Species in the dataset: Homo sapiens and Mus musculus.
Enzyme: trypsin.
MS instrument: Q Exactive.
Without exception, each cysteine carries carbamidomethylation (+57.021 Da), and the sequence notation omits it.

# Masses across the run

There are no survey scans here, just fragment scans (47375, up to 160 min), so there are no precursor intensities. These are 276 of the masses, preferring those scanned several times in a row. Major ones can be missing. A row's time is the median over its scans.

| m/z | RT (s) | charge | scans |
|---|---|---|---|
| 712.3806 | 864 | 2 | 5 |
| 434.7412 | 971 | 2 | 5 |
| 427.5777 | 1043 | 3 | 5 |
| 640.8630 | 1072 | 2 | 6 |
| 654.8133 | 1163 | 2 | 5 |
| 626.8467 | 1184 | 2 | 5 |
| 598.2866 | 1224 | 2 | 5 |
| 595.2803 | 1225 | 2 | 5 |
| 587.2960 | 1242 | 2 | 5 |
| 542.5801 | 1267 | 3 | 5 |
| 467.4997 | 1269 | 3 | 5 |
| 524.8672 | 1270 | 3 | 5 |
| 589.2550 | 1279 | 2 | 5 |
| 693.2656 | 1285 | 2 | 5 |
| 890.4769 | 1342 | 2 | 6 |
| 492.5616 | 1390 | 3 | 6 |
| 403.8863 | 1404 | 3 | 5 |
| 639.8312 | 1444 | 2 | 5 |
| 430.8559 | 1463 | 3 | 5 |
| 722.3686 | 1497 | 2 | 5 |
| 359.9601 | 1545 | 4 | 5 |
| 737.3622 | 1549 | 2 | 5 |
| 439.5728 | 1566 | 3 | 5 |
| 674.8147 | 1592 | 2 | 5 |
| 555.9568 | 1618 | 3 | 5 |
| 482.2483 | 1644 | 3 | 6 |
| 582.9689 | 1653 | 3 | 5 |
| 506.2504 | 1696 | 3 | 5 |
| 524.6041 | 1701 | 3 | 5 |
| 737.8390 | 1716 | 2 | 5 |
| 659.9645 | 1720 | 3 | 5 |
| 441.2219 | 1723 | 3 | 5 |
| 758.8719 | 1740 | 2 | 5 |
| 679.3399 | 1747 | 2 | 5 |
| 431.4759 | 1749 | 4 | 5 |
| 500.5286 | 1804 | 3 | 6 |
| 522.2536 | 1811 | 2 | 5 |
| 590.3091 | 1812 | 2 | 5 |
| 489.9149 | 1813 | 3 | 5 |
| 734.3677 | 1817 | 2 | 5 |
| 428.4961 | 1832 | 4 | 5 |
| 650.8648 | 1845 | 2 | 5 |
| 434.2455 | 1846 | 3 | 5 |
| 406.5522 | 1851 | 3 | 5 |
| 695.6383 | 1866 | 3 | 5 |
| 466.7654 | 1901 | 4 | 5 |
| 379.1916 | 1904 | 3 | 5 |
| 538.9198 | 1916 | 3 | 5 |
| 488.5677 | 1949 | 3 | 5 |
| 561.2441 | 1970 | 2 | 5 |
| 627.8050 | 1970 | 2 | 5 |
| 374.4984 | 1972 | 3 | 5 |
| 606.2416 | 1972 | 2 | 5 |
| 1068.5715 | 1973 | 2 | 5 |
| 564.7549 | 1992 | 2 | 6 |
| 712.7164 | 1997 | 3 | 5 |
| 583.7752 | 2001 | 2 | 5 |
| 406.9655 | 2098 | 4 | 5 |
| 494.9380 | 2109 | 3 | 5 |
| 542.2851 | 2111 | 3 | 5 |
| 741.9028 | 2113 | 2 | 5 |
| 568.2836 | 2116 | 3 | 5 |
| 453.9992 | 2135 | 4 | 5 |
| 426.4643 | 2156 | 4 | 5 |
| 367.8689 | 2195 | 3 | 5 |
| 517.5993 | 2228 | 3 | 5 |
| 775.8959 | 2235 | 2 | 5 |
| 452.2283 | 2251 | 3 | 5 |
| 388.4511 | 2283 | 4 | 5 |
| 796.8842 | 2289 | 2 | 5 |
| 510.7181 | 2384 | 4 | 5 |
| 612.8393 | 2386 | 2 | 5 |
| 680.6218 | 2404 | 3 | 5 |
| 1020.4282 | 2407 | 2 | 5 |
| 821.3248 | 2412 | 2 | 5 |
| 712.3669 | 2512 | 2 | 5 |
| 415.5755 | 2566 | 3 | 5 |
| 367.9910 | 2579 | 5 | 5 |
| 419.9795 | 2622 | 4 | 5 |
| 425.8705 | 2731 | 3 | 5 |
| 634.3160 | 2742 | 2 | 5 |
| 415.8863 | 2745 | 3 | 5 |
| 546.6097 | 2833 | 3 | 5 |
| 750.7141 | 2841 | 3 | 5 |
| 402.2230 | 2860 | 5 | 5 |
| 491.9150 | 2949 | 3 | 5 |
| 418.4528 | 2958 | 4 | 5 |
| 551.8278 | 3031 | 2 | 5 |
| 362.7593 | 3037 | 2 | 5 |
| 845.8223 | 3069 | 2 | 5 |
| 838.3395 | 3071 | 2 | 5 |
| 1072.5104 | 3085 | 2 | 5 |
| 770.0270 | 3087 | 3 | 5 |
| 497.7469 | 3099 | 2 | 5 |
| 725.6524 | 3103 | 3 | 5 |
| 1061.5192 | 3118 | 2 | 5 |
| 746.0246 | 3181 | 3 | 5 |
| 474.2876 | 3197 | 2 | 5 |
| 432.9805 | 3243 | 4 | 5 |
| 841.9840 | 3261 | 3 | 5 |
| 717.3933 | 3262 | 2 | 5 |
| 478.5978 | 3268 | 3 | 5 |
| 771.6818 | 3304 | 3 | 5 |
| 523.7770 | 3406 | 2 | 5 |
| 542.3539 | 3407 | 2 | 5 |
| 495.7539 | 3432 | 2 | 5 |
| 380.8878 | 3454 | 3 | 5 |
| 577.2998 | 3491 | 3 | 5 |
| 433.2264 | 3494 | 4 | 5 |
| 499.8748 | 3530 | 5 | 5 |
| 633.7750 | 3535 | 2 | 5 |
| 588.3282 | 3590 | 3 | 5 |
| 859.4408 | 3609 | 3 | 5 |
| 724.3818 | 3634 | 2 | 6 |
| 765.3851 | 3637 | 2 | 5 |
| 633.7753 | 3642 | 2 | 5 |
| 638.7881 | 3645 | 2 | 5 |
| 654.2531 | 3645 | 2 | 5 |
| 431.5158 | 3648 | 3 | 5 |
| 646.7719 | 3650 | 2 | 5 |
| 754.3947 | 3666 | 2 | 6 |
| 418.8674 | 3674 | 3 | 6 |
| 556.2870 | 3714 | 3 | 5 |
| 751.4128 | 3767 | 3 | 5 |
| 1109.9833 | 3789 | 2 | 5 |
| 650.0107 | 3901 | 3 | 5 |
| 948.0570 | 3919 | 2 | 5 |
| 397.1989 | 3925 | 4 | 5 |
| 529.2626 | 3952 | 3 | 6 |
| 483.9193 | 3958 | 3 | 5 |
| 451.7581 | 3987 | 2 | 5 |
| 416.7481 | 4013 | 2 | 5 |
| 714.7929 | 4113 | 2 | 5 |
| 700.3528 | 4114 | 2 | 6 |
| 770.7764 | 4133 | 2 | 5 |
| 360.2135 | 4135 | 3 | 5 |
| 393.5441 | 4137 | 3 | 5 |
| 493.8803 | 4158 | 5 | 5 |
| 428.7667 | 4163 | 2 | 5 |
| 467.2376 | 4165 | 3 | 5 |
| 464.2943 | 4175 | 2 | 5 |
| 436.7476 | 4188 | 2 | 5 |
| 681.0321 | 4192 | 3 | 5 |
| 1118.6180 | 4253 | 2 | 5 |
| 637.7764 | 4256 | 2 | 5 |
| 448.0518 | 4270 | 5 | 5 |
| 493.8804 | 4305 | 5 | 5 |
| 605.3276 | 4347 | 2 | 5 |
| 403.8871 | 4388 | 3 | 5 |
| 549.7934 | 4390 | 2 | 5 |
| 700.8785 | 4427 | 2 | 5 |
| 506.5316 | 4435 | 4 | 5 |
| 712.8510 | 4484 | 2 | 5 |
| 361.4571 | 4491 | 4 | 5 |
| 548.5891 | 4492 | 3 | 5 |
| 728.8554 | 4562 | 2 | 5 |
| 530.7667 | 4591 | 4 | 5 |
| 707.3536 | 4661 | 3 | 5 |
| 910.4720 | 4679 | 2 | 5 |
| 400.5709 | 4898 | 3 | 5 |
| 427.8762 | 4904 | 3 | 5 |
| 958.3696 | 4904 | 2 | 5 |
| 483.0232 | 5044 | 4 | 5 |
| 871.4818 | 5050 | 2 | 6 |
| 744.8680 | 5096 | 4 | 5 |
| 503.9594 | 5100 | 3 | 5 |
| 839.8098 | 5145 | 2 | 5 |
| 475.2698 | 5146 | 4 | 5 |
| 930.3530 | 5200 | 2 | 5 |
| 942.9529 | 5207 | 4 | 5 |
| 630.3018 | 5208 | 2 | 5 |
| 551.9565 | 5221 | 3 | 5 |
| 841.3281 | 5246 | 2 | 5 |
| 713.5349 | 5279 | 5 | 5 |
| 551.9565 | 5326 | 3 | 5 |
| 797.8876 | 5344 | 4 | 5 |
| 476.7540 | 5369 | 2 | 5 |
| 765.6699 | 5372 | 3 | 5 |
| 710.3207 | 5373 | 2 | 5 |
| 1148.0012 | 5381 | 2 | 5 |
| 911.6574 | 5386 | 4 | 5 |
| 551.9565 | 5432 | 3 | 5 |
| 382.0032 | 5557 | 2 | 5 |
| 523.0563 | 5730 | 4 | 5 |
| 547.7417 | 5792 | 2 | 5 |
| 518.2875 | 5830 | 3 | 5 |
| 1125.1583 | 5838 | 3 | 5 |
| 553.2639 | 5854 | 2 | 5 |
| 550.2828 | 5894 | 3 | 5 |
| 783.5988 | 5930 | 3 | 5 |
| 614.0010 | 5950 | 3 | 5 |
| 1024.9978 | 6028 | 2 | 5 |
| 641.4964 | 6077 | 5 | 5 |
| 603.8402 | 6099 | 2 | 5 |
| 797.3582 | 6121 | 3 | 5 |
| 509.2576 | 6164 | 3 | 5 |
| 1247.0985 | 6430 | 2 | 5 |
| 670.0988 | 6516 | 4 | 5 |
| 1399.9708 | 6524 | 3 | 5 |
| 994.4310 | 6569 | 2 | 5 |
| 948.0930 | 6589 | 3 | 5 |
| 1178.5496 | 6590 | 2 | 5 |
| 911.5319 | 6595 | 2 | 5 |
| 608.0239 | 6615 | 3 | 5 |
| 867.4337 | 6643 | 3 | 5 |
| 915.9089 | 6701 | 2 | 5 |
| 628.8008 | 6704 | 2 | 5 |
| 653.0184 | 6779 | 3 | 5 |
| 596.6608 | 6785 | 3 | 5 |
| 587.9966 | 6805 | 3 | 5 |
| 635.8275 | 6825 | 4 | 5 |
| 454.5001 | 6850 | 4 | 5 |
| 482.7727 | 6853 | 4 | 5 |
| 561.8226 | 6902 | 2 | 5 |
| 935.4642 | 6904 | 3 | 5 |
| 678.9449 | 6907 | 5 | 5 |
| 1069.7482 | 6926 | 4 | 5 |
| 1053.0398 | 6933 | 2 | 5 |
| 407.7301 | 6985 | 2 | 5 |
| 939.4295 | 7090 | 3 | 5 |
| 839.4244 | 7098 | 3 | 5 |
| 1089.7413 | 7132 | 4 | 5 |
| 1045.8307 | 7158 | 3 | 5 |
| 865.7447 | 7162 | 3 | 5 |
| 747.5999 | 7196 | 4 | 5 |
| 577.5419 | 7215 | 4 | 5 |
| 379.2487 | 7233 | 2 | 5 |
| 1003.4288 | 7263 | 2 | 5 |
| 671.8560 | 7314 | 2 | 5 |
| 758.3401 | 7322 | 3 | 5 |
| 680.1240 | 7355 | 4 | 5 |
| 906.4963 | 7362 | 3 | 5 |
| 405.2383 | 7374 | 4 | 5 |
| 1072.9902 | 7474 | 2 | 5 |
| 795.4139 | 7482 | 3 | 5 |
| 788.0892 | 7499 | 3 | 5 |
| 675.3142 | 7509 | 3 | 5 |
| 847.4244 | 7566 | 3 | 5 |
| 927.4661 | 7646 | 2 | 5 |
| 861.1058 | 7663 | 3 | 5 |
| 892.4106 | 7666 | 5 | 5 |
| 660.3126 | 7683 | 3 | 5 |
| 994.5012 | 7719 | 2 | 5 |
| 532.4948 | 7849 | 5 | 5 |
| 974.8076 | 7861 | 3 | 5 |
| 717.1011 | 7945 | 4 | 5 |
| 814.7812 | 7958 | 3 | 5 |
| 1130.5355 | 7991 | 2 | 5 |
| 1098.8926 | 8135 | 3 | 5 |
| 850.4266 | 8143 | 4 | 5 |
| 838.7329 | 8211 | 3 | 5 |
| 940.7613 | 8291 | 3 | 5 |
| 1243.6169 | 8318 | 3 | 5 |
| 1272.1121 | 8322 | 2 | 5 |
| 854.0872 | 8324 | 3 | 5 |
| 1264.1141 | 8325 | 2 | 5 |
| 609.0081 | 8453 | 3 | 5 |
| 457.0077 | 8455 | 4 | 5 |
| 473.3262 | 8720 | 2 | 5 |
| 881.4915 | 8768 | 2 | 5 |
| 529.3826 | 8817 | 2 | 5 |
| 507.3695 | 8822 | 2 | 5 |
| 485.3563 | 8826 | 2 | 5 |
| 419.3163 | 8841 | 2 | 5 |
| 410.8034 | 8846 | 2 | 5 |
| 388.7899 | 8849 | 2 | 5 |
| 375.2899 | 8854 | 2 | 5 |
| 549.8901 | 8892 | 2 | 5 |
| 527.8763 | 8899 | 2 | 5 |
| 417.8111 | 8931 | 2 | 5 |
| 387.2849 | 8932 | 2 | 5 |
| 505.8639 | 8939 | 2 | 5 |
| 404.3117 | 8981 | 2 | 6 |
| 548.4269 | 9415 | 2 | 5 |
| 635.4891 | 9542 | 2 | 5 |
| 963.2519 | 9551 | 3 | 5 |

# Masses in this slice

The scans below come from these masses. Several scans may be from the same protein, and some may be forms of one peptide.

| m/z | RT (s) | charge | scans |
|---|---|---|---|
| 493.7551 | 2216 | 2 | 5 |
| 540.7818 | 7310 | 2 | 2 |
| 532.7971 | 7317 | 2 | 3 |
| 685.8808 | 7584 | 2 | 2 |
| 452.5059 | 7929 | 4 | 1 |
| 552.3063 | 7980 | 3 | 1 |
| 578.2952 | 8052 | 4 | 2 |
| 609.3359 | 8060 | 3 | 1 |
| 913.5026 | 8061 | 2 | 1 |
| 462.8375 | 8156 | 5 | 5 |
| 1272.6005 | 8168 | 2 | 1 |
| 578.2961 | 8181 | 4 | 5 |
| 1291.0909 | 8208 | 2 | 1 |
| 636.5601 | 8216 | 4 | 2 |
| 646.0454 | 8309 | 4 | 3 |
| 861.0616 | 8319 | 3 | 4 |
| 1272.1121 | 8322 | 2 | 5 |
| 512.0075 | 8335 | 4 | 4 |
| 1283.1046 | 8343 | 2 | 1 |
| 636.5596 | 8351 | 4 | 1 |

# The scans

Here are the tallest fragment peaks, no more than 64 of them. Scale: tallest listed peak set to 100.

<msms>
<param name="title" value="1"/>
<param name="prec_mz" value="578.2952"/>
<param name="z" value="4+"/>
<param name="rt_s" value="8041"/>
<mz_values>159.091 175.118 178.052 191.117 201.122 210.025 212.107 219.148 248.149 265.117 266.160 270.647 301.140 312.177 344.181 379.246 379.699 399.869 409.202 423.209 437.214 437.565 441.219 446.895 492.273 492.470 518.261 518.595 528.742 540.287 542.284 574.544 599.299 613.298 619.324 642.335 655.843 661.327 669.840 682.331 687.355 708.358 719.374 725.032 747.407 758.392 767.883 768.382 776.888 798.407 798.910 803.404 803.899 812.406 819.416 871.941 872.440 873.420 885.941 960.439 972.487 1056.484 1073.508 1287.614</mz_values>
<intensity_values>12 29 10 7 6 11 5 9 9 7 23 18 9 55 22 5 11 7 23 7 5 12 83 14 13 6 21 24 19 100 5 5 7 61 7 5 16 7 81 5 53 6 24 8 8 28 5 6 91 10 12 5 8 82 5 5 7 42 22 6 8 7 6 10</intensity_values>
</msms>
Assignment: HKLCCLRQELVDAFVEHR (very high, 99%)
Protein: Clustered mitochondria protein homolog (Cluh, Q5SW19, Mus musculus)
Fragment assignments: y4 = 540.287, b12^2 = 776.888, y3 = 441.219, b10^2 = 669.840, b9^2 = 613.298, y2 = 312.177, y5 = 687.355, y7 = 873.420, y1 = 175.118, y6 = 758.392, b12^3+i = 518.595, b11^2 = 719.374, b9^3 = 409.202, b2 = 266.160, b14^2 = 885.941, y5^2 = 344.181, b12^3 = 518.261, y4^2 = 270.647, b10^3 = 446.895, y6^2 = 379.699, b2-18 = 248.149, b13-17^2 = 803.899, y17^3 = 725.032, y8 = 972.487, y10-17^2 = 599.299, y3-18 = 423.209, b10-17^2 = 661.327, b12-17^2 = 768.382, b12-18^2 = 767.883, y3-18^2 = 212.107, b3 = 379.246, y7^2 = 437.214, b13-18^2 = 803.404

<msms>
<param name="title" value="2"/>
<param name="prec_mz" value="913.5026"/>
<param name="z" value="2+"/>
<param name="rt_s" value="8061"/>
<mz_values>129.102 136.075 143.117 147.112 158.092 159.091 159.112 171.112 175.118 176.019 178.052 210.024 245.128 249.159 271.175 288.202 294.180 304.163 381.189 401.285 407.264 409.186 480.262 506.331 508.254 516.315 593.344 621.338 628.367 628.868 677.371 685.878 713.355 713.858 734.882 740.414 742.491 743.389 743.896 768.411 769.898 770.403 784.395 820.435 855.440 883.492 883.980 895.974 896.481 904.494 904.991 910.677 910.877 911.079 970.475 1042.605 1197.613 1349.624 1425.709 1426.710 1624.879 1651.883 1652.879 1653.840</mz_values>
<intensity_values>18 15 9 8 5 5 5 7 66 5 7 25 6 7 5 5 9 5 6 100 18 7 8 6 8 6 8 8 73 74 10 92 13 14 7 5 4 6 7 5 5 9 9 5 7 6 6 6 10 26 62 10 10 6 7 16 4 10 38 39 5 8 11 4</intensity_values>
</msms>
Assignment: GIIGN(deam)DGRHYILDLLR (very high, 99%)
Protein: Clustered mitochondria protein homolog (Cluh, Q5SW19, Mus musculus)
Fragment assignments: y3 = 401.285, y11^2 = 685.878, y10^2+i = 628.868, y10^2 = 628.367, y1 = 175.118, parent-17^2 = 904.991, b13+i = 1426.710, b13 = 1425.709, parent-18^2 = 904.494, y8 = 1042.605, immonium Y = 136.075, b13^2+i = 713.858, b13^2 = 713.355, b15+i = 1652.879, y11-17^2 = 677.371, b14^2+i = 770.403, b8 = 784.395, a2 = 143.117, b15 = 1651.883, b2 = 171.112, y12^2+i = 743.896, y12-17^2 = 734.882, y4 = 516.315, y12^2 = 743.389, y2 = 288.202, y2-17 = 271.175, y1-17 = 158.092, b14^2 = 769.898, b11 = 1197.613, y6 = 742.491

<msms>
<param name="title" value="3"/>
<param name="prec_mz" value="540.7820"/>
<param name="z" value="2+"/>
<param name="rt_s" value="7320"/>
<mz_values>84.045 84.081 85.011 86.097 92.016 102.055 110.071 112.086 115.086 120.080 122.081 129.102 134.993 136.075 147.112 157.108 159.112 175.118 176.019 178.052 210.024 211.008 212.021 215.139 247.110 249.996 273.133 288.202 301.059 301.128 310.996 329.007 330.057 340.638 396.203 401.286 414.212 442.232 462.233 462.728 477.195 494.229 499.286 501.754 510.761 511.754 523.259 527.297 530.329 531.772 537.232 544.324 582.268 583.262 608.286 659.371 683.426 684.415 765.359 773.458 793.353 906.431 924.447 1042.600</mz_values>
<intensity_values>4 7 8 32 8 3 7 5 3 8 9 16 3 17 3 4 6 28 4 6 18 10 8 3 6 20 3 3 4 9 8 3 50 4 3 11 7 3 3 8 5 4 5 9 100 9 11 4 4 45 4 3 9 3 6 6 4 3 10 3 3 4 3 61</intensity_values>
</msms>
Compared with scan 2, the neutral mass is about 745.44 Da lighter. Shared peaks include that scan's y1, y2 and y3. Shifted by that mass, divided by the ion's charge: that scan's b13^2 to 340.638 (b5^2 here), b15 to 906.431 (b7 here).
Assignment: HYILDLLR plus a calcium ion in place of two protons (+37.947 Da), site not determined (moderate, 75%) / something unlisted (very low, 25%)
Protein: Clustered mitochondria protein homolog (Cluh, Q5SW19, Mus musculus), if the peptide is right
Fragment assignments: parent-18^2 = 531.772, immonium L/I = 86.097, y1 = 175.118, immonium Y = 136.075, y3 = 401.286, a6 = 765.359, b2 = 301.128, immonium H = 110.071, b3 = 414.212, immonium R-17 = 112.086, y1-18 = 157.108, y4-17 = 537.232, b4 = 527.297, b7 = 906.431, b5^2 = 340.638, b3-18 = 396.203, b6 = 793.353, a2 = 273.133, y2 = 288.202

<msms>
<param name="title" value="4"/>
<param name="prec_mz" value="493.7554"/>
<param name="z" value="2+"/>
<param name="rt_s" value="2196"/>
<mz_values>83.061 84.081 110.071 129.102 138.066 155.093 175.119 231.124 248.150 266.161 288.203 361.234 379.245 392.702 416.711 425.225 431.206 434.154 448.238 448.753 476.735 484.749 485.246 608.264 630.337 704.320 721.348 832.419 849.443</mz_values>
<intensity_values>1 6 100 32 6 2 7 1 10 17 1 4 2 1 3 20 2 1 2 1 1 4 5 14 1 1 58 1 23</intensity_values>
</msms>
Relative to scan 1, this peptide measures about 1323.66 Da lighter. Recurring here: that scan's b2, b3 and y1.
Assignment: HKLCCLR (very high, 99%)
Protein: Clustered mitochondria protein homolog (Cluh, Q5SW19, Mus musculus)
Fragment assignments: immonium H = 110.071, y5 = 721.348, y6 = 849.443, y6^2 = 425.225, b2 = 266.161, y4 = 608.264, b2-18 = 248.150, y1 = 175.119, immonium K-17 = 84.081, parent-17^2 = 485.246, b3-18 = 361.234, parent-18^2 = 484.749, y6-17^2 = 416.711, y3 = 448.238, b3 = 379.245, y3-17 = 431.206, y5-17 = 704.320, y6-17 = 832.419, y2 = 288.203, internal LCC = 434.154

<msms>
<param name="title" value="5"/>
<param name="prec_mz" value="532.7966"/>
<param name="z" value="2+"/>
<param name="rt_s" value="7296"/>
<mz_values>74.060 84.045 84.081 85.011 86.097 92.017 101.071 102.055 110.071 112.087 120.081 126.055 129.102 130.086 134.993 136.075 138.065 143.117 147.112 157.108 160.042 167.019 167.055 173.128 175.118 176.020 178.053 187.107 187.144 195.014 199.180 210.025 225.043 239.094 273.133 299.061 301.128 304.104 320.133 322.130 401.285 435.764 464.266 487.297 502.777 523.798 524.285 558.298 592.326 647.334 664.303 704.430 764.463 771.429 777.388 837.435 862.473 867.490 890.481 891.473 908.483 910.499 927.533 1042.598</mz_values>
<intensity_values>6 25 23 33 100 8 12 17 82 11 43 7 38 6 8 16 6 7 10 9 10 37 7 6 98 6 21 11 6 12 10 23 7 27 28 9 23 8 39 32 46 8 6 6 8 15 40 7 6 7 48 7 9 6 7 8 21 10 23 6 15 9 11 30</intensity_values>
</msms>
Relative to scan 2, the neutral mass is about 761.41 Da lighter. Recurring here: that scan's y1 and y3. Shifted by that mass: that scan's b13 to 664.303 (b5 here).
Assignment: HYILDLLR plus a sodium ion in place of a proton (+21.982 Da), site not determined (high, 90%)
Protein: Clustered mitochondria protein homolog (Cluh, Q5SW19, Mus musculus)
Fragment assignments: immonium L/I = 86.097, y1 = 175.118, immonium H = 110.071, b5 = 664.303, y3 = 401.285, parent-17^2 = 524.285, a2 = 273.133, b2 = 301.128, immonium Y = 136.075, y7 = 927.533, immonium R-17 = 112.087, y1-18 = 157.108, y6 = 764.463, y7-17 = 910.499, b6 = 777.388, y7^2 = 464.266

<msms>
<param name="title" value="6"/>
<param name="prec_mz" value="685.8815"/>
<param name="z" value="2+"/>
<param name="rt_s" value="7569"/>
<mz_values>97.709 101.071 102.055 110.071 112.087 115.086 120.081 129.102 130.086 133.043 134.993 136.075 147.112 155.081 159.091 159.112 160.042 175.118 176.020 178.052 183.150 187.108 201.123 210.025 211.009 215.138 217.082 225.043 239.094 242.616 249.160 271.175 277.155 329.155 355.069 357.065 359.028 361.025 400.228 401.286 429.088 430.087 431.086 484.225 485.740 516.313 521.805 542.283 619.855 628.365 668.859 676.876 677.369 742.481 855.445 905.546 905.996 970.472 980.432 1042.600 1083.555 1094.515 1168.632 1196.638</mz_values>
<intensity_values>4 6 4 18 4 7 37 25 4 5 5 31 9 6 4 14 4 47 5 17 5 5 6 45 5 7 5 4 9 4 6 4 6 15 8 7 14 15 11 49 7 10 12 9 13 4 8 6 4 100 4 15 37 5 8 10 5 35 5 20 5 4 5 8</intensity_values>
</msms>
Relative to scan 5, this peptide measures about 306.17 Da heavier. Recurring here: that scan's y1 and y3. Moved by the same mass: scan 5's b5 to 970.472 (b8 here), b6 to 1083.555 (b9 here).
Assignment: DGRHYILDLLR (very high, 99%)
Protein: Clustered mitochondria protein homolog (Cluh, Q5SW19, Mus musculus)
Fragment assignments: y10^2 = 628.365, y3 = 401.286, y1 = 175.118, parent-17^2 = 677.369, b8 = 970.472, immonium Y = 136.075, y8 = 1042.600, immonium H = 110.071, parent-18^2 = 676.876, b3 = 329.155, b8^2 = 485.740, y7 = 905.546, b10 = 1196.638, y8^2 = 521.805, b7 = 855.445, internal YI = 277.155, internal YI-28 = 249.160, b9^2 = 542.283, b9 = 1083.555, y6 = 742.481, y2-17 = 271.175, y10-17^2 = 619.855, y4 = 516.313, immonium R-17 = 112.087

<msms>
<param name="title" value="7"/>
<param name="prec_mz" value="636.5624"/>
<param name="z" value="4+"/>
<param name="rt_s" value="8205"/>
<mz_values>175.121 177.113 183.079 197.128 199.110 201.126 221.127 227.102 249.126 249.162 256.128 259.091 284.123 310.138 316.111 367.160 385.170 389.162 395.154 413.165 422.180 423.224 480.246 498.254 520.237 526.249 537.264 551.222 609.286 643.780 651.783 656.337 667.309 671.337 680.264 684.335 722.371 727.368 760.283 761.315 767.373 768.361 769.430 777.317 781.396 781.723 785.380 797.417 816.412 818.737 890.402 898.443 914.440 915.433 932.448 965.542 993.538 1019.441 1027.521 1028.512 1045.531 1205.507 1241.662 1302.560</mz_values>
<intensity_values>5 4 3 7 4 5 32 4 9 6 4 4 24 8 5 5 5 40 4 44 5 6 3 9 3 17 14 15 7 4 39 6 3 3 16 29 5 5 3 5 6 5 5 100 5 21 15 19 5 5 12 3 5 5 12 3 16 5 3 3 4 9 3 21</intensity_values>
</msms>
Assignment: TFPPDLNFLPVPGEELPEECSR (high, 90%)
Protein: Clustered mitochondria protein homolog (Cluh, Q5SW19, Mus musculus)
Fragment assignments: y6 = 777.317, internal PGEE = 413.165, y6^2 = 389.162, y11^2 = 651.783, a2 = 221.127, internal PPDLNF = 684.335, internal PGE = 284.123, y11 = 1302.560, internal PGEEL = 526.249, y5 = 680.264, y4 = 551.222, b7 = 785.380, internal PPDLN = 537.264, y7 = 890.402, b8 = 932.448, y10 = 1205.507, b2 = 249.126, internal PPD = 310.138, internal PV = 197.128, internal PVPGEE = 609.286, b7-18 = 767.373, internal PPDL = 423.224, y8 = 1019.441, y1 = 175.121, b8-18 = 914.440, y3 = 422.180, b7-17 = 768.361, internal GEE = 316.111, b9 = 1045.531, internal PE = 227.102, internal EE = 259.091, b6 = 671.337, b9-17 = 1028.512, internal PVPGE = 480.246, b11 = 1241.662, y6-17 = 760.283, b9-18 = 1027.521

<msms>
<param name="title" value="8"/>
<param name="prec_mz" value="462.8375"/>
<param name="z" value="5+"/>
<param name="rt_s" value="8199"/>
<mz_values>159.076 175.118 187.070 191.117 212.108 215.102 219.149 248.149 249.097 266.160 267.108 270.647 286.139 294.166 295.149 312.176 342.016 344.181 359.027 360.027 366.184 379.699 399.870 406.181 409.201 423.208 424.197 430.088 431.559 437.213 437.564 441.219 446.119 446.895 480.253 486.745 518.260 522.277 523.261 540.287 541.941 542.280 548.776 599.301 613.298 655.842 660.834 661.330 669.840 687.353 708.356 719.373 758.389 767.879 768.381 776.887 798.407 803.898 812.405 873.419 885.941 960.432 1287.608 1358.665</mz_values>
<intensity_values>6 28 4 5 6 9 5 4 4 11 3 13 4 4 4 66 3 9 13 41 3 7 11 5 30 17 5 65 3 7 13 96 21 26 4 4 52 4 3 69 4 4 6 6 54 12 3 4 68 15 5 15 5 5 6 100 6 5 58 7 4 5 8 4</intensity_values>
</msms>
Same neutral mass as scan 1, at another charge, but 3 min later. Shared peaks include that scan's y4, y4^2, y5, y5^2, y6, y6^2, y7 and y7^2.
Assignment: HKLCCLRQELVDAFVEHR (very high, 99%)
Protein: Clustered mitochondria protein homolog (Cluh, Q5SW19, Mus musculus)
Fragment assignments: b12^2 = 776.887, y3 = 441.219, y4 = 540.287, b10^2 = 669.840, y2 = 312.176, b9^2 = 613.298, b12^3 = 518.260, b9^3 = 409.201, y1 = 175.118, b10^3 = 446.895, y3-18 = 423.208, y5 = 687.353, b11^2 = 719.373, y4^2 = 270.647, b2 = 266.160, y5^2 = 344.181, internal VD = 215.102, y7 = 873.419, y7^2 = 437.213, y6^2 = 379.699, internal DA-28 = 159.076, b12-18^2+i = 768.381, y3-18^2 = 212.108, y10-17^2 = 599.301, b8^2 = 548.776, b12-18^2 = 767.879, y3-17 = 424.197, b13-17^2 = 803.898, y6 = 758.389, b10-17^2 = 661.330, b14^2 = 885.941, b13^3+i = 542.280, internal EH-18 = 249.097, y2-18 = 294.166, y2-17 = 295.149, y8^2 = 486.745, y4-18 = 522.277, internal DA = 187.070, b2-18 = 248.149, internal VDA = 286.139, b13^3 = 541.941, b8^3 = 366.184, y4-17 = 523.261, b10-18^2 = 660.834, internal EH = 267.108

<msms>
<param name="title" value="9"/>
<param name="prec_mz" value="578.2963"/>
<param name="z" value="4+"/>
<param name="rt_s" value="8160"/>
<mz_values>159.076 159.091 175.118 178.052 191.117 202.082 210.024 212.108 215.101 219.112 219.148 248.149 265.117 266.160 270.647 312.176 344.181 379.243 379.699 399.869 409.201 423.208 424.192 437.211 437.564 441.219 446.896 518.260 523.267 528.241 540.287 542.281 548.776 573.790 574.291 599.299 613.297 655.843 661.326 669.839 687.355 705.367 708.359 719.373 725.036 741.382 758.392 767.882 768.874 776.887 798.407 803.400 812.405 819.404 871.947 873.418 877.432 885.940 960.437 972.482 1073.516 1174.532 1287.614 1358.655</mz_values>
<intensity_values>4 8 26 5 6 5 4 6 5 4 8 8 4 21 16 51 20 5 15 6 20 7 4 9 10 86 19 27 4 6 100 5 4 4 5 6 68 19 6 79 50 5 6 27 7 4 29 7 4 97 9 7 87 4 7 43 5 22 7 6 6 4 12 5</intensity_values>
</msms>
Same precursor as scan 1, but 2 min later. The peaks in common include that scan's y5, y5^2, y6, y6^2, y7, y7^2, y8 and y17^3.
Assignment: HKLCCLRQELVDAFVEHR (very high, 99%)
Protein: Clustered mitochondria protein homolog (Cluh, Q5SW19, Mus musculus)
Fragment assignments: y4 = 540.287, b12^2 = 776.887, y3 = 441.219, b10^2 = 669.839, b9^2 = 613.297, y2 = 312.176, y5 = 687.355, y7 = 873.418, y6 = 758.392, b11^2 = 719.373, b12^3 = 518.260, y1 = 175.118, b14^2 = 885.940, b2 = 266.160, b9^3 = 409.201, y5^2 = 344.181, b10^3 = 446.896, y4^2 = 270.647, y6^2 = 379.699, y7^2 = 437.211, b2-18 = 248.149, y3-18 = 423.208, y17^3 = 725.036, b12-18^2 = 767.882, b13-18^2 = 803.400, y10-17^2 = 599.299, internal AF-28 = 191.117, y3-18^2 = 212.108, b10-17^2 = 661.326, y8 = 972.482, b3 = 379.243, internal VD = 215.101, b14-17^2 = 877.432, internal AF = 219.112, b8^2 = 548.776, parent-18^4 = 573.790, y3-17 = 424.192

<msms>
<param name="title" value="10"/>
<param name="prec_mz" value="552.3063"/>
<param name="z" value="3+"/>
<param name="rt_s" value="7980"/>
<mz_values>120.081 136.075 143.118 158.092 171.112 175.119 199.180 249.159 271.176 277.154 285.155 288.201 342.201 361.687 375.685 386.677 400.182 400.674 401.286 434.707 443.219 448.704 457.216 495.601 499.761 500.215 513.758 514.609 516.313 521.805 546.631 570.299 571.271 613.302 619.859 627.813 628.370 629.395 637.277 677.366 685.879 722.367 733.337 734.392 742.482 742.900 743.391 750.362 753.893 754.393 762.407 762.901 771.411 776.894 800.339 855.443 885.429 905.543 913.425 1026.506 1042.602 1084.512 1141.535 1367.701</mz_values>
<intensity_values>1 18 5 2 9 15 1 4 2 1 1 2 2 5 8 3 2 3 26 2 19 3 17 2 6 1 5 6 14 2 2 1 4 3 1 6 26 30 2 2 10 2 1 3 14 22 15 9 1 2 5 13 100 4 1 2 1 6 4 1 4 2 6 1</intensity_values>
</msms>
Compared with scan 6, the neutral mass is about 284.15 Da heavier. The peaks in common include scan 6's y1, y3, y4, y6, y7, y8, y8^2 and y10^2. Moved by the same mass, divided by the ion's charge: that scan's b3 to 613.302 (b6 here), b8^2 to 627.813 (b11^2 here), b9 to 1367.701 (b12 here).
Assignment: IGNDGRHYILDLLR (very high, 99%)
Protein: Clustered mitochondria protein homolog (Cluh, Q5SW19, Mus musculus)
Fragment assignments: y13^2 = 771.411, y5 = 629.395, y3 = 401.286, y10^2 = 628.370, y12^2 = 742.900, immonium Y = 136.075, b8^2 = 457.216, y1 = 175.119, y6 = 742.482, y4 = 516.313, y13-17^2 = 762.901, y11^2 = 685.879, b7 = 750.362, b2 = 171.112, b7^2 = 375.685, y13^3 = 514.609, y7 = 905.543, b11^2 = 627.813, b9^2 = 513.758, a2 = 143.118, y13-18^2 = 762.407, b8 = 913.425, internal YI-28 = 249.159, y8 = 1042.602, y12-17^2 = 734.392, b6 = 613.302, b8-17^2 = 448.704, parent-17^3 = 546.631, y2-17 = 271.176, internal ILD = 342.201, y2 = 288.201, y12^3 = 495.601, y1-17 = 158.092, a7 = 722.367, y8^2 = 521.805, b4 = 400.182, y11-17^2 = 677.366, b12 = 1367.701, b10^2 = 570.299, a8 = 885.429, internal YI = 277.154, b9 = 1026.506, b7-17 = 733.337, b3 = 285.155

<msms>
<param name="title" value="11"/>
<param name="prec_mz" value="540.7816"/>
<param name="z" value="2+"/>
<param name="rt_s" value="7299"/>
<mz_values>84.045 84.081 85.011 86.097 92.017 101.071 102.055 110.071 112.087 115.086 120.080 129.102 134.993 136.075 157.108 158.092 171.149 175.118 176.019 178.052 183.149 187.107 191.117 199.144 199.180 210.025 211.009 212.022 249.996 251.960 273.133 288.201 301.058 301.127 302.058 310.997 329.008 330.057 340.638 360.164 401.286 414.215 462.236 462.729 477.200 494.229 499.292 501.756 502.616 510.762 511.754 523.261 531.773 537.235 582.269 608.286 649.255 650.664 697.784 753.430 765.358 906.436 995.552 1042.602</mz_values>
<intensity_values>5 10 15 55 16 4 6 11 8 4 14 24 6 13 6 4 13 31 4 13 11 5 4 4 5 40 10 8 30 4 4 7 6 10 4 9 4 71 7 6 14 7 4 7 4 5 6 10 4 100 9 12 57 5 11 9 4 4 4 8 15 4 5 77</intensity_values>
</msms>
Assignment: HYILDLLR with a calcium ion in place of two protons (+37.947 Da); the site is not settled (low, 50%) / something unlisted (low, 50%)
Protein: Clustered mitochondria protein homolog (Cluh, Q5SW19, Mus musculus), if the peptide is right
Fragment assignments: parent-18^2 = 531.773, immonium L/I = 86.097, y1 = 175.118, y3 = 401.286, immonium Y = 136.075, immonium H = 110.071, b2 = 301.127, immonium R-17 = 112.087, b3 = 414.215, y2 = 288.201, b5^2 = 340.638, y1-18 = 157.108, y4-17 = 537.235, y1-17 = 158.092, b7 = 906.436, a2 = 273.133

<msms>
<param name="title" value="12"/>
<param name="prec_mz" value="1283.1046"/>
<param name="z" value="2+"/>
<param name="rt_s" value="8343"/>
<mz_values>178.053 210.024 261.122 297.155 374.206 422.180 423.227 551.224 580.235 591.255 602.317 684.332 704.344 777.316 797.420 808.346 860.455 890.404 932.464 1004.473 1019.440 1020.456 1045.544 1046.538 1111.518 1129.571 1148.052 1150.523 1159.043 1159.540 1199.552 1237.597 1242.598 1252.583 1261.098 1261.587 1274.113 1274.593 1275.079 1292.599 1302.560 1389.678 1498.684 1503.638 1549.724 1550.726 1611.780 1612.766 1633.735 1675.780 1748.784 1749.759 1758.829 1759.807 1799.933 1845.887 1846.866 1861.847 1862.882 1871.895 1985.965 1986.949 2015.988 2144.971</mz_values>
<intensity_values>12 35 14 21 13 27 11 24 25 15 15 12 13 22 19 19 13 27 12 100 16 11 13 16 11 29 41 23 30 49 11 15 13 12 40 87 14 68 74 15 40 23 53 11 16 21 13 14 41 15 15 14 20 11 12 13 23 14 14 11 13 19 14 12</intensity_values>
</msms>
Relative to scan 7, this peptide measures about 21.97 Da heavier. Shared peaks include scan 7's y3, y4, y6, y7, y8 and y11.
Assignment: TFPPDLNFLPVPGEELPEECSR and a sodium ion in place of a proton (+21.982 Da), position not fixed by the fragments (high, 90%)
Protein: Clustered mitochondria protein homolog (Cluh, Q5SW19, Mus musculus)
Fragment assignments: parent-17^2 = 1274.593, y13 = 1498.684, y20^2+i = 1159.540, y11 = 1302.560, y20^2 = 1159.043, y3 = 422.180, y7 = 890.404, b5 = 580.235, y4 = 551.224, y20-17^2 = 1150.523, y6 = 777.316, y15 = 1758.829, y8 = 1019.440, b15 = 1675.780, y17 = 1985.965, y14 = 1611.780

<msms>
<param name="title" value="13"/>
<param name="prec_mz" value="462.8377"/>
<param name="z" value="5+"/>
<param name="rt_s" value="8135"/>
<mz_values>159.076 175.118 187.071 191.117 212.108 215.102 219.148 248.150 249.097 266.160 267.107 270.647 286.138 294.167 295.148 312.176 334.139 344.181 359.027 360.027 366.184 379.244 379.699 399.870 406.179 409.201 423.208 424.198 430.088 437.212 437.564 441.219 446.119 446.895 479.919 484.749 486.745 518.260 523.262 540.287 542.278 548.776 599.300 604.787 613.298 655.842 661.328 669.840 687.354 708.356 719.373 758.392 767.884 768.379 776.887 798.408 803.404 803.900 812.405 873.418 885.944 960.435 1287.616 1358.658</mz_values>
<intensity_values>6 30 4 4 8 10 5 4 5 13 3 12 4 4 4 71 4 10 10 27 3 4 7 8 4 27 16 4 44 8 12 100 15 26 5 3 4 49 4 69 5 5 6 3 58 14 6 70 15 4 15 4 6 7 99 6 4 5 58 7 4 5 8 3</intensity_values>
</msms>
Same neutral mass as scan 1, at another charge, but 2 min later. The peaks in common include scan 1's y4, y4^2, y5, y5^2, y6, y6^2, y7 and y7^2.
Assignment: HKLCCLRQELVDAFVEHR (very high, 99%)
Protein: Clustered mitochondria protein homolog (Cluh, Q5SW19, Mus musculus)
Fragment assignments: y3 = 441.219, b12^2 = 776.887, y2 = 312.176, b10^2 = 669.840, y4 = 540.287, b9^2 = 613.298, b12^3 = 518.260, y1 = 175.118, b9^3 = 409.201, b10^3 = 446.895, y3-18 = 423.208, y5 = 687.354, b11^2 = 719.373, b2 = 266.160, y4^2 = 270.647, y5^2 = 344.181, internal VD = 215.102, y3-18^2 = 212.108, y7^2 = 437.212, y6^2 = 379.699, y7 = 873.418, b12-17^2 = 768.379, internal DA-28 = 159.076, y10-17^2 = 599.300, b10-17^2 = 661.328, b12-18^2 = 767.884, b8^2 = 548.776, internal EH-18 = 249.097, b13-17^2 = 803.900, b11^3 = 479.919, y2-17 = 295.148, y6 = 758.392, internal VDA = 286.138, internal DAF = 334.139, internal DA = 187.071, y2-18 = 294.167, b2-18 = 248.150, b14^2 = 885.944, b13-18^2 = 803.404, b3 = 379.244, y8^2 = 486.745, y4-17 = 523.262, internal EH = 267.107, b7^2 = 484.749, b8^3 = 366.184, b9-17^2 = 604.787

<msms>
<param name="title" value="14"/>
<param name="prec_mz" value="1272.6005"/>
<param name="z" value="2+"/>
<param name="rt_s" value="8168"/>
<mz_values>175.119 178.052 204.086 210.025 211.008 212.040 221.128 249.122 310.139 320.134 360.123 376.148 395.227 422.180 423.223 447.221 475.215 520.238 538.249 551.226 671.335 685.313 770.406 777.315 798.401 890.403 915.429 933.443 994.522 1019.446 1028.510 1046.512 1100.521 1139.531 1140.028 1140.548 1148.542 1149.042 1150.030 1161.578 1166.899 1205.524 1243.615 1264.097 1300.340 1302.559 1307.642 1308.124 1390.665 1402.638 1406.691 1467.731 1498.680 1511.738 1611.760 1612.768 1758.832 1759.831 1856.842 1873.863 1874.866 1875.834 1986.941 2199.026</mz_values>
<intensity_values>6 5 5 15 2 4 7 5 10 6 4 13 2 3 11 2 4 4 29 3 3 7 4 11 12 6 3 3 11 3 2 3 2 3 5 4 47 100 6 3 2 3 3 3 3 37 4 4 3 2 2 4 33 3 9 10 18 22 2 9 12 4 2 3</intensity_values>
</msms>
Against scan 7, the neutral mass is about 0.97 Da heavier. The peaks in common include that scan's y1, y3, y4, y6, y7, y8, y10 and y11. Moved by the same mass: scan 7's b9 to 1046.512.
Assignment: TFPPDLN(deam)FLPVPGEELPEECSR (very high, 98%)
Protein: Clustered mitochondria protein homolog (Cluh, Q5SW19, Mus musculus)
Fragment assignments: y20^2+i = 1149.042, y20^2 = 1148.542, y11 = 1302.559, y13 = 1498.680, internal PPDLN(deam) = 538.249, y15+i = 1759.831, y15 = 1758.832, y16+i = 1874.866, y6 = 777.315, internal PPDL = 423.223, internal PPD = 310.139, y14+i = 1612.768, y14 = 1611.760, y16 = 1873.863, internal PPDLN(deam)F = 685.313, a2 = 221.128, y1 = 175.119, y7 = 890.403, y20-17^2 = 1140.028, b2 = 249.122, y19 = 2199.026, y8 = 1019.446, b9 = 1046.512, b6 = 671.335, y10 = 1205.524, b8-18 = 915.429, y20-18^2 = 1139.531, y3 = 422.180, parent-17^2 = 1264.097, b8 = 933.443, y4 = 551.226, b9-18 = 1028.510, y17 = 1986.941, y16-17 = 1856.842

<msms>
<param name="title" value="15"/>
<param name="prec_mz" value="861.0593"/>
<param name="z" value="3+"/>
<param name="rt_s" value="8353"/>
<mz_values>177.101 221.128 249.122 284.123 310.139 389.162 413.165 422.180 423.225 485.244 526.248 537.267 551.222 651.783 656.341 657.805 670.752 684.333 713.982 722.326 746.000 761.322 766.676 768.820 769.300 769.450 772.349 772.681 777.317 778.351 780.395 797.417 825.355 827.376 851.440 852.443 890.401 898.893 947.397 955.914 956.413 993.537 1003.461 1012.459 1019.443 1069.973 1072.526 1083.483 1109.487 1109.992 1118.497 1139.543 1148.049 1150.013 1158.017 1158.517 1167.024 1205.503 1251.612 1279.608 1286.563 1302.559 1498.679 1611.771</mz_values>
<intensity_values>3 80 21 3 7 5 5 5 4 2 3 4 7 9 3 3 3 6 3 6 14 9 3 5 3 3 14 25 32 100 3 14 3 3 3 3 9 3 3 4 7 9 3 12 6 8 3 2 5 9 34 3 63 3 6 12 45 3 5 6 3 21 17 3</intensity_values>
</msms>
Assignment: not identified

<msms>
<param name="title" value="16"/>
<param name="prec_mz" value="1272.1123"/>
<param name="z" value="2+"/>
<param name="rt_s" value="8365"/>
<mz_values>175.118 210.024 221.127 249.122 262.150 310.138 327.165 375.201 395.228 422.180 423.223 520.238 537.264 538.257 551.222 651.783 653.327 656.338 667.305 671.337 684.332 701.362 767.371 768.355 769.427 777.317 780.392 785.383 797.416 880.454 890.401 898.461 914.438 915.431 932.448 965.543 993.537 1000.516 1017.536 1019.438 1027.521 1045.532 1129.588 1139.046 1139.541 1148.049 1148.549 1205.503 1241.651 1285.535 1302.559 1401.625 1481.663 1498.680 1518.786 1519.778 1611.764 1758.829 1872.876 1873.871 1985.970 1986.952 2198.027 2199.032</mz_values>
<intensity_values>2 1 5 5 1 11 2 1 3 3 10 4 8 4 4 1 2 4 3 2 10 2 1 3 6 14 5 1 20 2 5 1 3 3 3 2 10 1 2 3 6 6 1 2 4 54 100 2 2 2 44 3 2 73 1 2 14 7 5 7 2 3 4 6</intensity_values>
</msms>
Same neutral mass as scan 7, at another charge, but 3 min later. The peaks in common include that scan's y3, y4, y6, y7, y8, y10, y11 and y11^2.
Assignment: TFPPDLNFLPVPGEELPEECSR (very high, 99%)
Protein: Clustered mitochondria protein homolog (Cluh, Q5SW19, Mus musculus)
Fragment assignments: y20^2+i = 1148.549, y13 = 1498.680, y20^2 = 1148.049, y11 = 1302.559, y14 = 1611.764, y6 = 777.317, internal PPD = 310.138, internal PPDL = 423.223, internal PPDLNF = 684.332, internal PPDLN = 537.264, y15 = 1758.829, y16+i = 1873.871, b9 = 1045.532, b9-18 = 1027.521, y19+i = 2199.032, a2 = 221.127, y7 = 890.401, b2 = 249.122, y16 = 1872.876, y20-17^2 = 1139.541, y4 = 551.222, y19 = 2198.027, y3 = 422.180, b8 = 932.448, b7-17 = 768.355, y8 = 1019.438, y12 = 1401.625, b8-18 = 914.438, a9 = 1017.536, b11 = 1241.651, b6 = 671.337, y17 = 1985.970, b6-18 = 653.327, y13-17 = 1481.663, y10 = 1205.503, y11-17 = 1285.535, y1 = 175.118, y20-18^2 = 1139.046, internal LNF = 375.201, b7 = 785.383, b7-18 = 767.371, y2 = 262.150, y11^2 = 651.783

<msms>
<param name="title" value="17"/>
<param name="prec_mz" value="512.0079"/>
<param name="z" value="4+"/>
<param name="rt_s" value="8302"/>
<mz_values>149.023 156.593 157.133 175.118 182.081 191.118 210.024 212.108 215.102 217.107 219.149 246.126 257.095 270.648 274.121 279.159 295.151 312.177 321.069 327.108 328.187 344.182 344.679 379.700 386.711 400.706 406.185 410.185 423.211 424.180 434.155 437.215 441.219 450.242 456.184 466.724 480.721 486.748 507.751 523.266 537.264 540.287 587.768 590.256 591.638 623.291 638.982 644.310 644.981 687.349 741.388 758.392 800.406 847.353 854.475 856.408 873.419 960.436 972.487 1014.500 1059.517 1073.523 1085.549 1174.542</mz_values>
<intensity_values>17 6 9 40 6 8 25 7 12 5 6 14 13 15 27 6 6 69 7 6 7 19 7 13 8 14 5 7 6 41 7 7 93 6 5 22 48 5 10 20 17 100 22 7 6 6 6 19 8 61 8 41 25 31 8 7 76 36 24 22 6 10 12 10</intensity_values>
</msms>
Compared with scan 8, the neutral mass is about 265.15 Da lighter. Shared peaks include that scan's y4^2, y5, y5^2, y6, y6^2, y7, y7^2 and y8^2. Shifted by that mass, divided by the ion's charge: scan 8's b9^2 to 480.721 (b7^2 here), b10^2 to 537.264 (b8^2 here), b12^2 to 644.310 (b10^2 here).
Assignment: LCCLRQELVDAFVEHR (very high, 99%)
Protein: Clustered mitochondria protein homolog (Cluh, Q5SW19, Mus musculus)
Fragment assignments: y4 = 540.287, y3 = 441.219, y7 = 873.419, y2 = 312.177, y5 = 687.349, b7^2 = 480.721, y6 = 758.392, y1 = 175.118, b7 = 960.436, b2 = 274.121, y8 = 972.487, y4-17 = 523.266, b10^2 = 644.310, y5^2 = 344.182, b8^2 = 537.264, y4^2 = 270.648, a2 = 246.126, y6^2 = 379.700, internal VD = 215.102, parent-17^4 = 507.751, b8 = 1073.523, y7^2 = 437.215, internal CCLR = 590.256, b3 = 434.155, y3-18^2 = 212.108, internal CC = 321.069, internal LVD = 328.187, y3-18 = 423.211, y2^2 = 156.593, y2-17 = 295.151, y8^2 = 486.748

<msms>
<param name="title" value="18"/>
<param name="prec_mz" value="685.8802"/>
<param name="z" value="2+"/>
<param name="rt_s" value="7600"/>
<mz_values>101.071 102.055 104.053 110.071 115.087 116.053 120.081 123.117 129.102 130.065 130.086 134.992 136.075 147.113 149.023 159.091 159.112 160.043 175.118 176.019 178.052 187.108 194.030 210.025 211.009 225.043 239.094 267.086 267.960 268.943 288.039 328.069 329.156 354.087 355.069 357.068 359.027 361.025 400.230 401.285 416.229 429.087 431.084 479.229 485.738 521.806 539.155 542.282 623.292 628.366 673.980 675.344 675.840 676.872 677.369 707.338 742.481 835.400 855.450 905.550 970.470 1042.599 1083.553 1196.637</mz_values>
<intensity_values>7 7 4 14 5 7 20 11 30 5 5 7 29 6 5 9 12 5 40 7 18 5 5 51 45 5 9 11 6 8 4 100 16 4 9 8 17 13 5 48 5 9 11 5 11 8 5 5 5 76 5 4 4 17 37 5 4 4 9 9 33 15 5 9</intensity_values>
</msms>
The same precursor as scan 6. The peaks in common include scan 6's b10, y1, y3, y6, y7, y8, y8^2 and y10^2.
Assignment: DGRHYILDLLR (very high, 99%)
Protein: Clustered mitochondria protein homolog (Cluh, Q5SW19, Mus musculus)
Fragment assignments: y10^2 = 628.366, y3 = 401.285, y1 = 175.118, parent-17^2 = 677.369, b8 = 970.470, immonium Y = 136.075, parent-18^2 = 676.872, b3 = 329.156, y8 = 1042.599, immonium H = 110.071, b8^2 = 485.738, b7 = 855.450, b10 = 1196.637, y7 = 905.550, y8^2 = 521.806, b9^2 = 542.282, b9 = 1083.553, y6 = 742.481

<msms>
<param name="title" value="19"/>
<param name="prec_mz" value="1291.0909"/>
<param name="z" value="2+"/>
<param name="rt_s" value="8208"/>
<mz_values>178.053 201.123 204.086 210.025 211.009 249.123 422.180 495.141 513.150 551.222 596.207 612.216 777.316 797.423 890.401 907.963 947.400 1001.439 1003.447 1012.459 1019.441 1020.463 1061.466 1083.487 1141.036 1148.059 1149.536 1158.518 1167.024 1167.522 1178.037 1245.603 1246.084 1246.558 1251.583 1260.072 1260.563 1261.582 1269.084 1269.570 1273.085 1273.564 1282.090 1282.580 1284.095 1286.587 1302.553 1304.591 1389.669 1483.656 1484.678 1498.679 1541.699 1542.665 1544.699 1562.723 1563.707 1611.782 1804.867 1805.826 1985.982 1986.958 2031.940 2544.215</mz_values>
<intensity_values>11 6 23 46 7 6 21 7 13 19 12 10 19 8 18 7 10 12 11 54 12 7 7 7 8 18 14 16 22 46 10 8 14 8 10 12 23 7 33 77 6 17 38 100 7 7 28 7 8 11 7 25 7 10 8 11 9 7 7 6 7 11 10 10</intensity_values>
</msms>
Assignment: TFPPDLNFLPVPGEELPEECSR + a potassium ion in place of a proton (+37.956 Da) (site open) (low, 40%) / something unlisted (low, 60%)
Protein: Clustered mitochondria protein homolog (Cluh, Q5SW19, Mus musculus), if the peptide is right
Fragment assignments: parent-17^2 = 1282.580, y20^2+i = 1167.522, y11 = 1302.553, y13 = 1498.679, y20^2 = 1167.024, y3 = 422.180, y6 = 777.316, y4 = 551.222, y7 = 890.401, y20-17^2 = 1158.518, y8 = 1019.441, y8-18 = 1001.439, b5 = 596.207, b14 = 1562.723, b14-18 = 1544.699, y18-17^2 = 1061.466, b9 = 1083.487, b2 = 249.123

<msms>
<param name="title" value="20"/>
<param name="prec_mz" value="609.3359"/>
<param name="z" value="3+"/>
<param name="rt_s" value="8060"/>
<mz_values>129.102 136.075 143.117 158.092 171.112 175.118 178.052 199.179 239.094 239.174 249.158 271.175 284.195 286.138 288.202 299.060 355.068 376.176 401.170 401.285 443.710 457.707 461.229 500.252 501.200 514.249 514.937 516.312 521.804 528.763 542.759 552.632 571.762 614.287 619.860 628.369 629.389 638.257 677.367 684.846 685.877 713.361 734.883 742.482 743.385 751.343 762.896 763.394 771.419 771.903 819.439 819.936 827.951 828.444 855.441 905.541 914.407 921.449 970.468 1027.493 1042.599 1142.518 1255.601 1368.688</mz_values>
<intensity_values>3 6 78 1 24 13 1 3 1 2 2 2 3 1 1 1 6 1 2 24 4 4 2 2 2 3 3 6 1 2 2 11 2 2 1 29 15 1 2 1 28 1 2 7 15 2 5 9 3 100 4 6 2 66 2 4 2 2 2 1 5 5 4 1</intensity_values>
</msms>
The same neutral mass as scan 2, in a different charge state and at about the same time. Shared peaks include scan 2's y2, y3, y4, y6, y8, y10^2, y11^2 and y12^2.
Assignment: GIIGN(deam)DGRHYILDLLR (very high, 99%)
Protein: Clustered mitochondria protein homolog (Cluh, Q5SW19, Mus musculus)
Fragment assignments: y13^2 = 771.903, a2 = 143.117, y14^2 = 828.444, y10^2 = 628.369, y11^2 = 685.877, b2 = 171.112, y3 = 401.285, y12^2 = 743.385, y5 = 629.389, y1 = 175.118, y14^3 = 552.632, y13-17^2 = 763.394, y6 = 742.482, y14-17^2 = 819.936, immonium Y = 136.075, y4 = 516.312, y13-18^2 = 762.896, y8 = 1042.599, y14-18^2 = 819.439, y7 = 905.541, b3 = 284.195, internal GRHY = 514.249, y13^3 = 514.937, b10^2 = 542.759, y12-17^2 = 734.883, y11-17^2 = 677.367, b9^2 = 461.229, b9 = 921.449, y2-17 = 271.175, internal IGN(deam) = 286.138, y2 = 288.202, y1-17 = 158.092, y8^2 = 521.804, b13^2 = 713.361

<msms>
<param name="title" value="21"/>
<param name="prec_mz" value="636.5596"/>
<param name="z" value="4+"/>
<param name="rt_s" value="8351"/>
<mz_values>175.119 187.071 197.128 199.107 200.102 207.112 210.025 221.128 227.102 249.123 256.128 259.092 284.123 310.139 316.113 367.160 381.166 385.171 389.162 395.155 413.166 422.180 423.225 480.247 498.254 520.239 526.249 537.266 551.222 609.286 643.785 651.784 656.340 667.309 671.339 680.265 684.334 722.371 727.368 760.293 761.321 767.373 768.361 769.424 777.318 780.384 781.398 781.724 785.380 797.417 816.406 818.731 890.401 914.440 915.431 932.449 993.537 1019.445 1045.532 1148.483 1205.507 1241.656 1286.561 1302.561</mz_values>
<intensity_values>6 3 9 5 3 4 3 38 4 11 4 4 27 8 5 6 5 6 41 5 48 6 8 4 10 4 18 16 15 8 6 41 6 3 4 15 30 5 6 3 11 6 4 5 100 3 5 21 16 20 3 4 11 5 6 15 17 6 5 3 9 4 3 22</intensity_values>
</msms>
Same neutral mass as scan 16, at another charge and at about the same time. The peaks in common include scan 16's y3, y4, y6, y7, y8, y10, y11 and y11^2.
Assignment: TFPPDLNFLPVPGEELPEECSR (very high, 99%)
Protein: Clustered mitochondria protein homolog (Cluh, Q5SW19, Mus musculus)
Fragment assignments: y6 = 777.318, internal PGEE = 413.166, y6^2 = 389.162, y11^2 = 651.784, a2 = 221.128, internal PPDLNF = 684.334, internal PGE = 284.123, y11 = 1302.561, internal PGEEL = 526.249, internal PPDLN = 537.266, b7 = 785.380, y4 = 551.222, y5 = 680.265, b8 = 932.449, y7 = 890.401, b2 = 249.123, y10 = 1205.507, internal PV = 197.128, internal PPDL = 423.225, internal PPD = 310.139, internal PVPGEE = 609.286, b7-18 = 767.373, y3 = 422.180, y8 = 1019.445, y1 = 175.119, b8-17 = 915.431, internal GEE = 316.113, b8-18 = 914.440, b9 = 1045.532, internal PE-28 = 199.107, b7-17 = 768.361, internal PE = 227.102, internal EE = 259.092, b6 = 671.339, b11 = 1241.656, internal PVPGE = 480.247, y6-17 = 760.293, internal GE = 187.071, y9 = 1148.483

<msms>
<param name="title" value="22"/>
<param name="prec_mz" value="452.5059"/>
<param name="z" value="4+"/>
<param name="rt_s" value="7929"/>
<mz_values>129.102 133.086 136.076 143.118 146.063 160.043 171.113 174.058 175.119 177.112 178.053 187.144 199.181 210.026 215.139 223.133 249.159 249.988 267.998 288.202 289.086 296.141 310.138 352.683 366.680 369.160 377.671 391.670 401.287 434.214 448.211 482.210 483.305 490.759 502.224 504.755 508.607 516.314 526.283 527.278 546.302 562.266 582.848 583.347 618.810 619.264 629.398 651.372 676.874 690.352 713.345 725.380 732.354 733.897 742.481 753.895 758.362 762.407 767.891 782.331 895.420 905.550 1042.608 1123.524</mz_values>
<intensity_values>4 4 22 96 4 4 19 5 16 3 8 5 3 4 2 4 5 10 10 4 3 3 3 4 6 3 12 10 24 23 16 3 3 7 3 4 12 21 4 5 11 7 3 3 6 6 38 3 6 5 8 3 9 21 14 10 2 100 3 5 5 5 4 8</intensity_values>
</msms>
Against scan 20, this peptide measures about 18.99 Da lighter. Shared peaks include that scan's y1, y2, y3, y4, y5, y6, y7 and y8. Moved by the same mass, divided by the ion's charge: scan 20's y12^2 to 733.897, y13^2 to 762.407, y13^3 to 508.607, y14^3 to 546.302.
Assignment: GIIGND(-h2o)GRHYILDLLR (high, 85%) / something unlisted (very low, 15%)
Protein: Clustered mitochondria protein homolog (Cluh, Q5SW19, Mus musculus)
Fragment assignments: y13^2 = 762.407, a2 = 143.118, y5 = 629.398, y3 = 401.287, immonium Y = 136.076, y12^2 = 733.897, y4 = 516.314, b2 = 171.113, y1 = 175.119, y6 = 742.481, y13^3 = 508.607, y14^3 = 546.302, y13-17^2 = 753.895, y11^2 = 676.874, y7 = 905.550, y2 = 288.202, y8 = 1042.608, y12-17^2 = 725.380

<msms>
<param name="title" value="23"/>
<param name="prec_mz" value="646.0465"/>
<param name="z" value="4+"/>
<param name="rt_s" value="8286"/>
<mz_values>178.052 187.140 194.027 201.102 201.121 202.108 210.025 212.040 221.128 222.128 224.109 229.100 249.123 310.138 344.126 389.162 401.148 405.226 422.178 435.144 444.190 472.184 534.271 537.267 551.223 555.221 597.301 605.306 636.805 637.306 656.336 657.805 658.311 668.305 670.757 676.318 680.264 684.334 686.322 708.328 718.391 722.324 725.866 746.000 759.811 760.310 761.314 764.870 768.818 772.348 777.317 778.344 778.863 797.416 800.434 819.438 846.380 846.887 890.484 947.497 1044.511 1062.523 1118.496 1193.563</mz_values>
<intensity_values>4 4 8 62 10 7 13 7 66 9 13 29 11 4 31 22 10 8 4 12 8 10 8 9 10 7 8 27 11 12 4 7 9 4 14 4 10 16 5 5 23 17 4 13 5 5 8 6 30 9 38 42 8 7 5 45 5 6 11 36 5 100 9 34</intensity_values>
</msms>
Assignment: TFPPDLNFLPVPGEELPEECSR plus a calcium ion in place of two protons (+37.947 Da), site not determined (low, 40%) / something unlisted (low, 60%)
Protein: Clustered mitochondria protein homolog (Cluh, Q5SW19, Mus musculus), if the peptide is right
Fragment assignments: a2 = 221.128, y6 = 777.317, y13^2 = 768.818, y6^2 = 389.162, internal PPDLNF = 684.334, y11^2 = 670.757, b2 = 249.123, y5 = 680.264, y4 = 551.223, internal PPDLN = 537.267, y19^2 = 1118.496, y13-17^2 = 760.310, y13-18^2 = 759.811, y3 = 422.178, internal PPD = 310.138

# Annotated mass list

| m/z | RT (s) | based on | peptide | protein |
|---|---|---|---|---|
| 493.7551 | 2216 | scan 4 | HKLCCLR | Cluh |
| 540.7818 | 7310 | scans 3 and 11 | HYILDLLR with a calcium ion in place of two protons (+37.947 Da); the site is not settled (uncertain) | Cluh, if the peptide is right |
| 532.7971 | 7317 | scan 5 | HYILDLLR with a sodium ion in place of a proton (+21.982 Da) (unlocalised) | Cluh |
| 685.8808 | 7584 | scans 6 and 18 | DGRHYILDLLR | Cluh |
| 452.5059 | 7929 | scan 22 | GIIGND(-h2o)GRHYILDLLR | Cluh |
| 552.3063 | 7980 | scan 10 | IGNDGRHYILDLLR | Cluh |
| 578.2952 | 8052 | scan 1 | HKLCCLRQELVDAFVEHR | Cluh |
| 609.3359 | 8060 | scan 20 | GIIGN(deam)DGRHYILDLLR | Cluh |
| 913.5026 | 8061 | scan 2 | GIIGN(deam)DGRHYILDLLR | Cluh |
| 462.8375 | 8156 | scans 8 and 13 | HKLCCLRQELVDAFVEHR | Cluh |
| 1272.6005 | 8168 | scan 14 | TFPPDLN(deam)FLPVPGEELPEECSR | Cluh |
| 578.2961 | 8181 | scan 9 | HKLCCLRQELVDAFVEHR | Cluh |
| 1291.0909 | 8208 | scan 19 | TFPPDLNFLPVPGEELPEECSR with a potassium ion in place of a proton (+37.956 Da); the site is not settled (only a guess) | Cluh, if the peptide is right |
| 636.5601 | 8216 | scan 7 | TFPPDLNFLPVPGEELPEECSR | Cluh |
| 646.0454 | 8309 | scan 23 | TFPPDLNFLPVPGEELPEECSR + a calcium ion in place of two protons (+37.947 Da) (site open) (only a guess) | Cluh, if the peptide is right |
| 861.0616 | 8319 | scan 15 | not assigned | - |
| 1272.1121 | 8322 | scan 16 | TFPPDLNFLPVPGEELPEECSR | Cluh |
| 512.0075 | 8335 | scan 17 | LCCLRQELVDAFVEHR | Cluh |
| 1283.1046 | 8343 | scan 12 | TFPPDLNFLPVPGEELPEECSR and a sodium ion in place of a proton (+21.982 Da), position not fixed by the fragments | Cluh |
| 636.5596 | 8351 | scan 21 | TFPPDLNFLPVPGEELPEECSR | Cluh |

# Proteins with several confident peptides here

- Scans 1, 2, 4, 5, 6, 7, 8, 9, 10, 12, 13, 14, 16, 17, 18, 20, 21 and 22: 8 peptides of Clustered mitochondria protein homolog (Cluh, Q5SW19, Mus musculus). These scans cover residues 553-590 and 599-616 of its 1315 residues. Scans 3, 11, 19 and 23 may belong here too.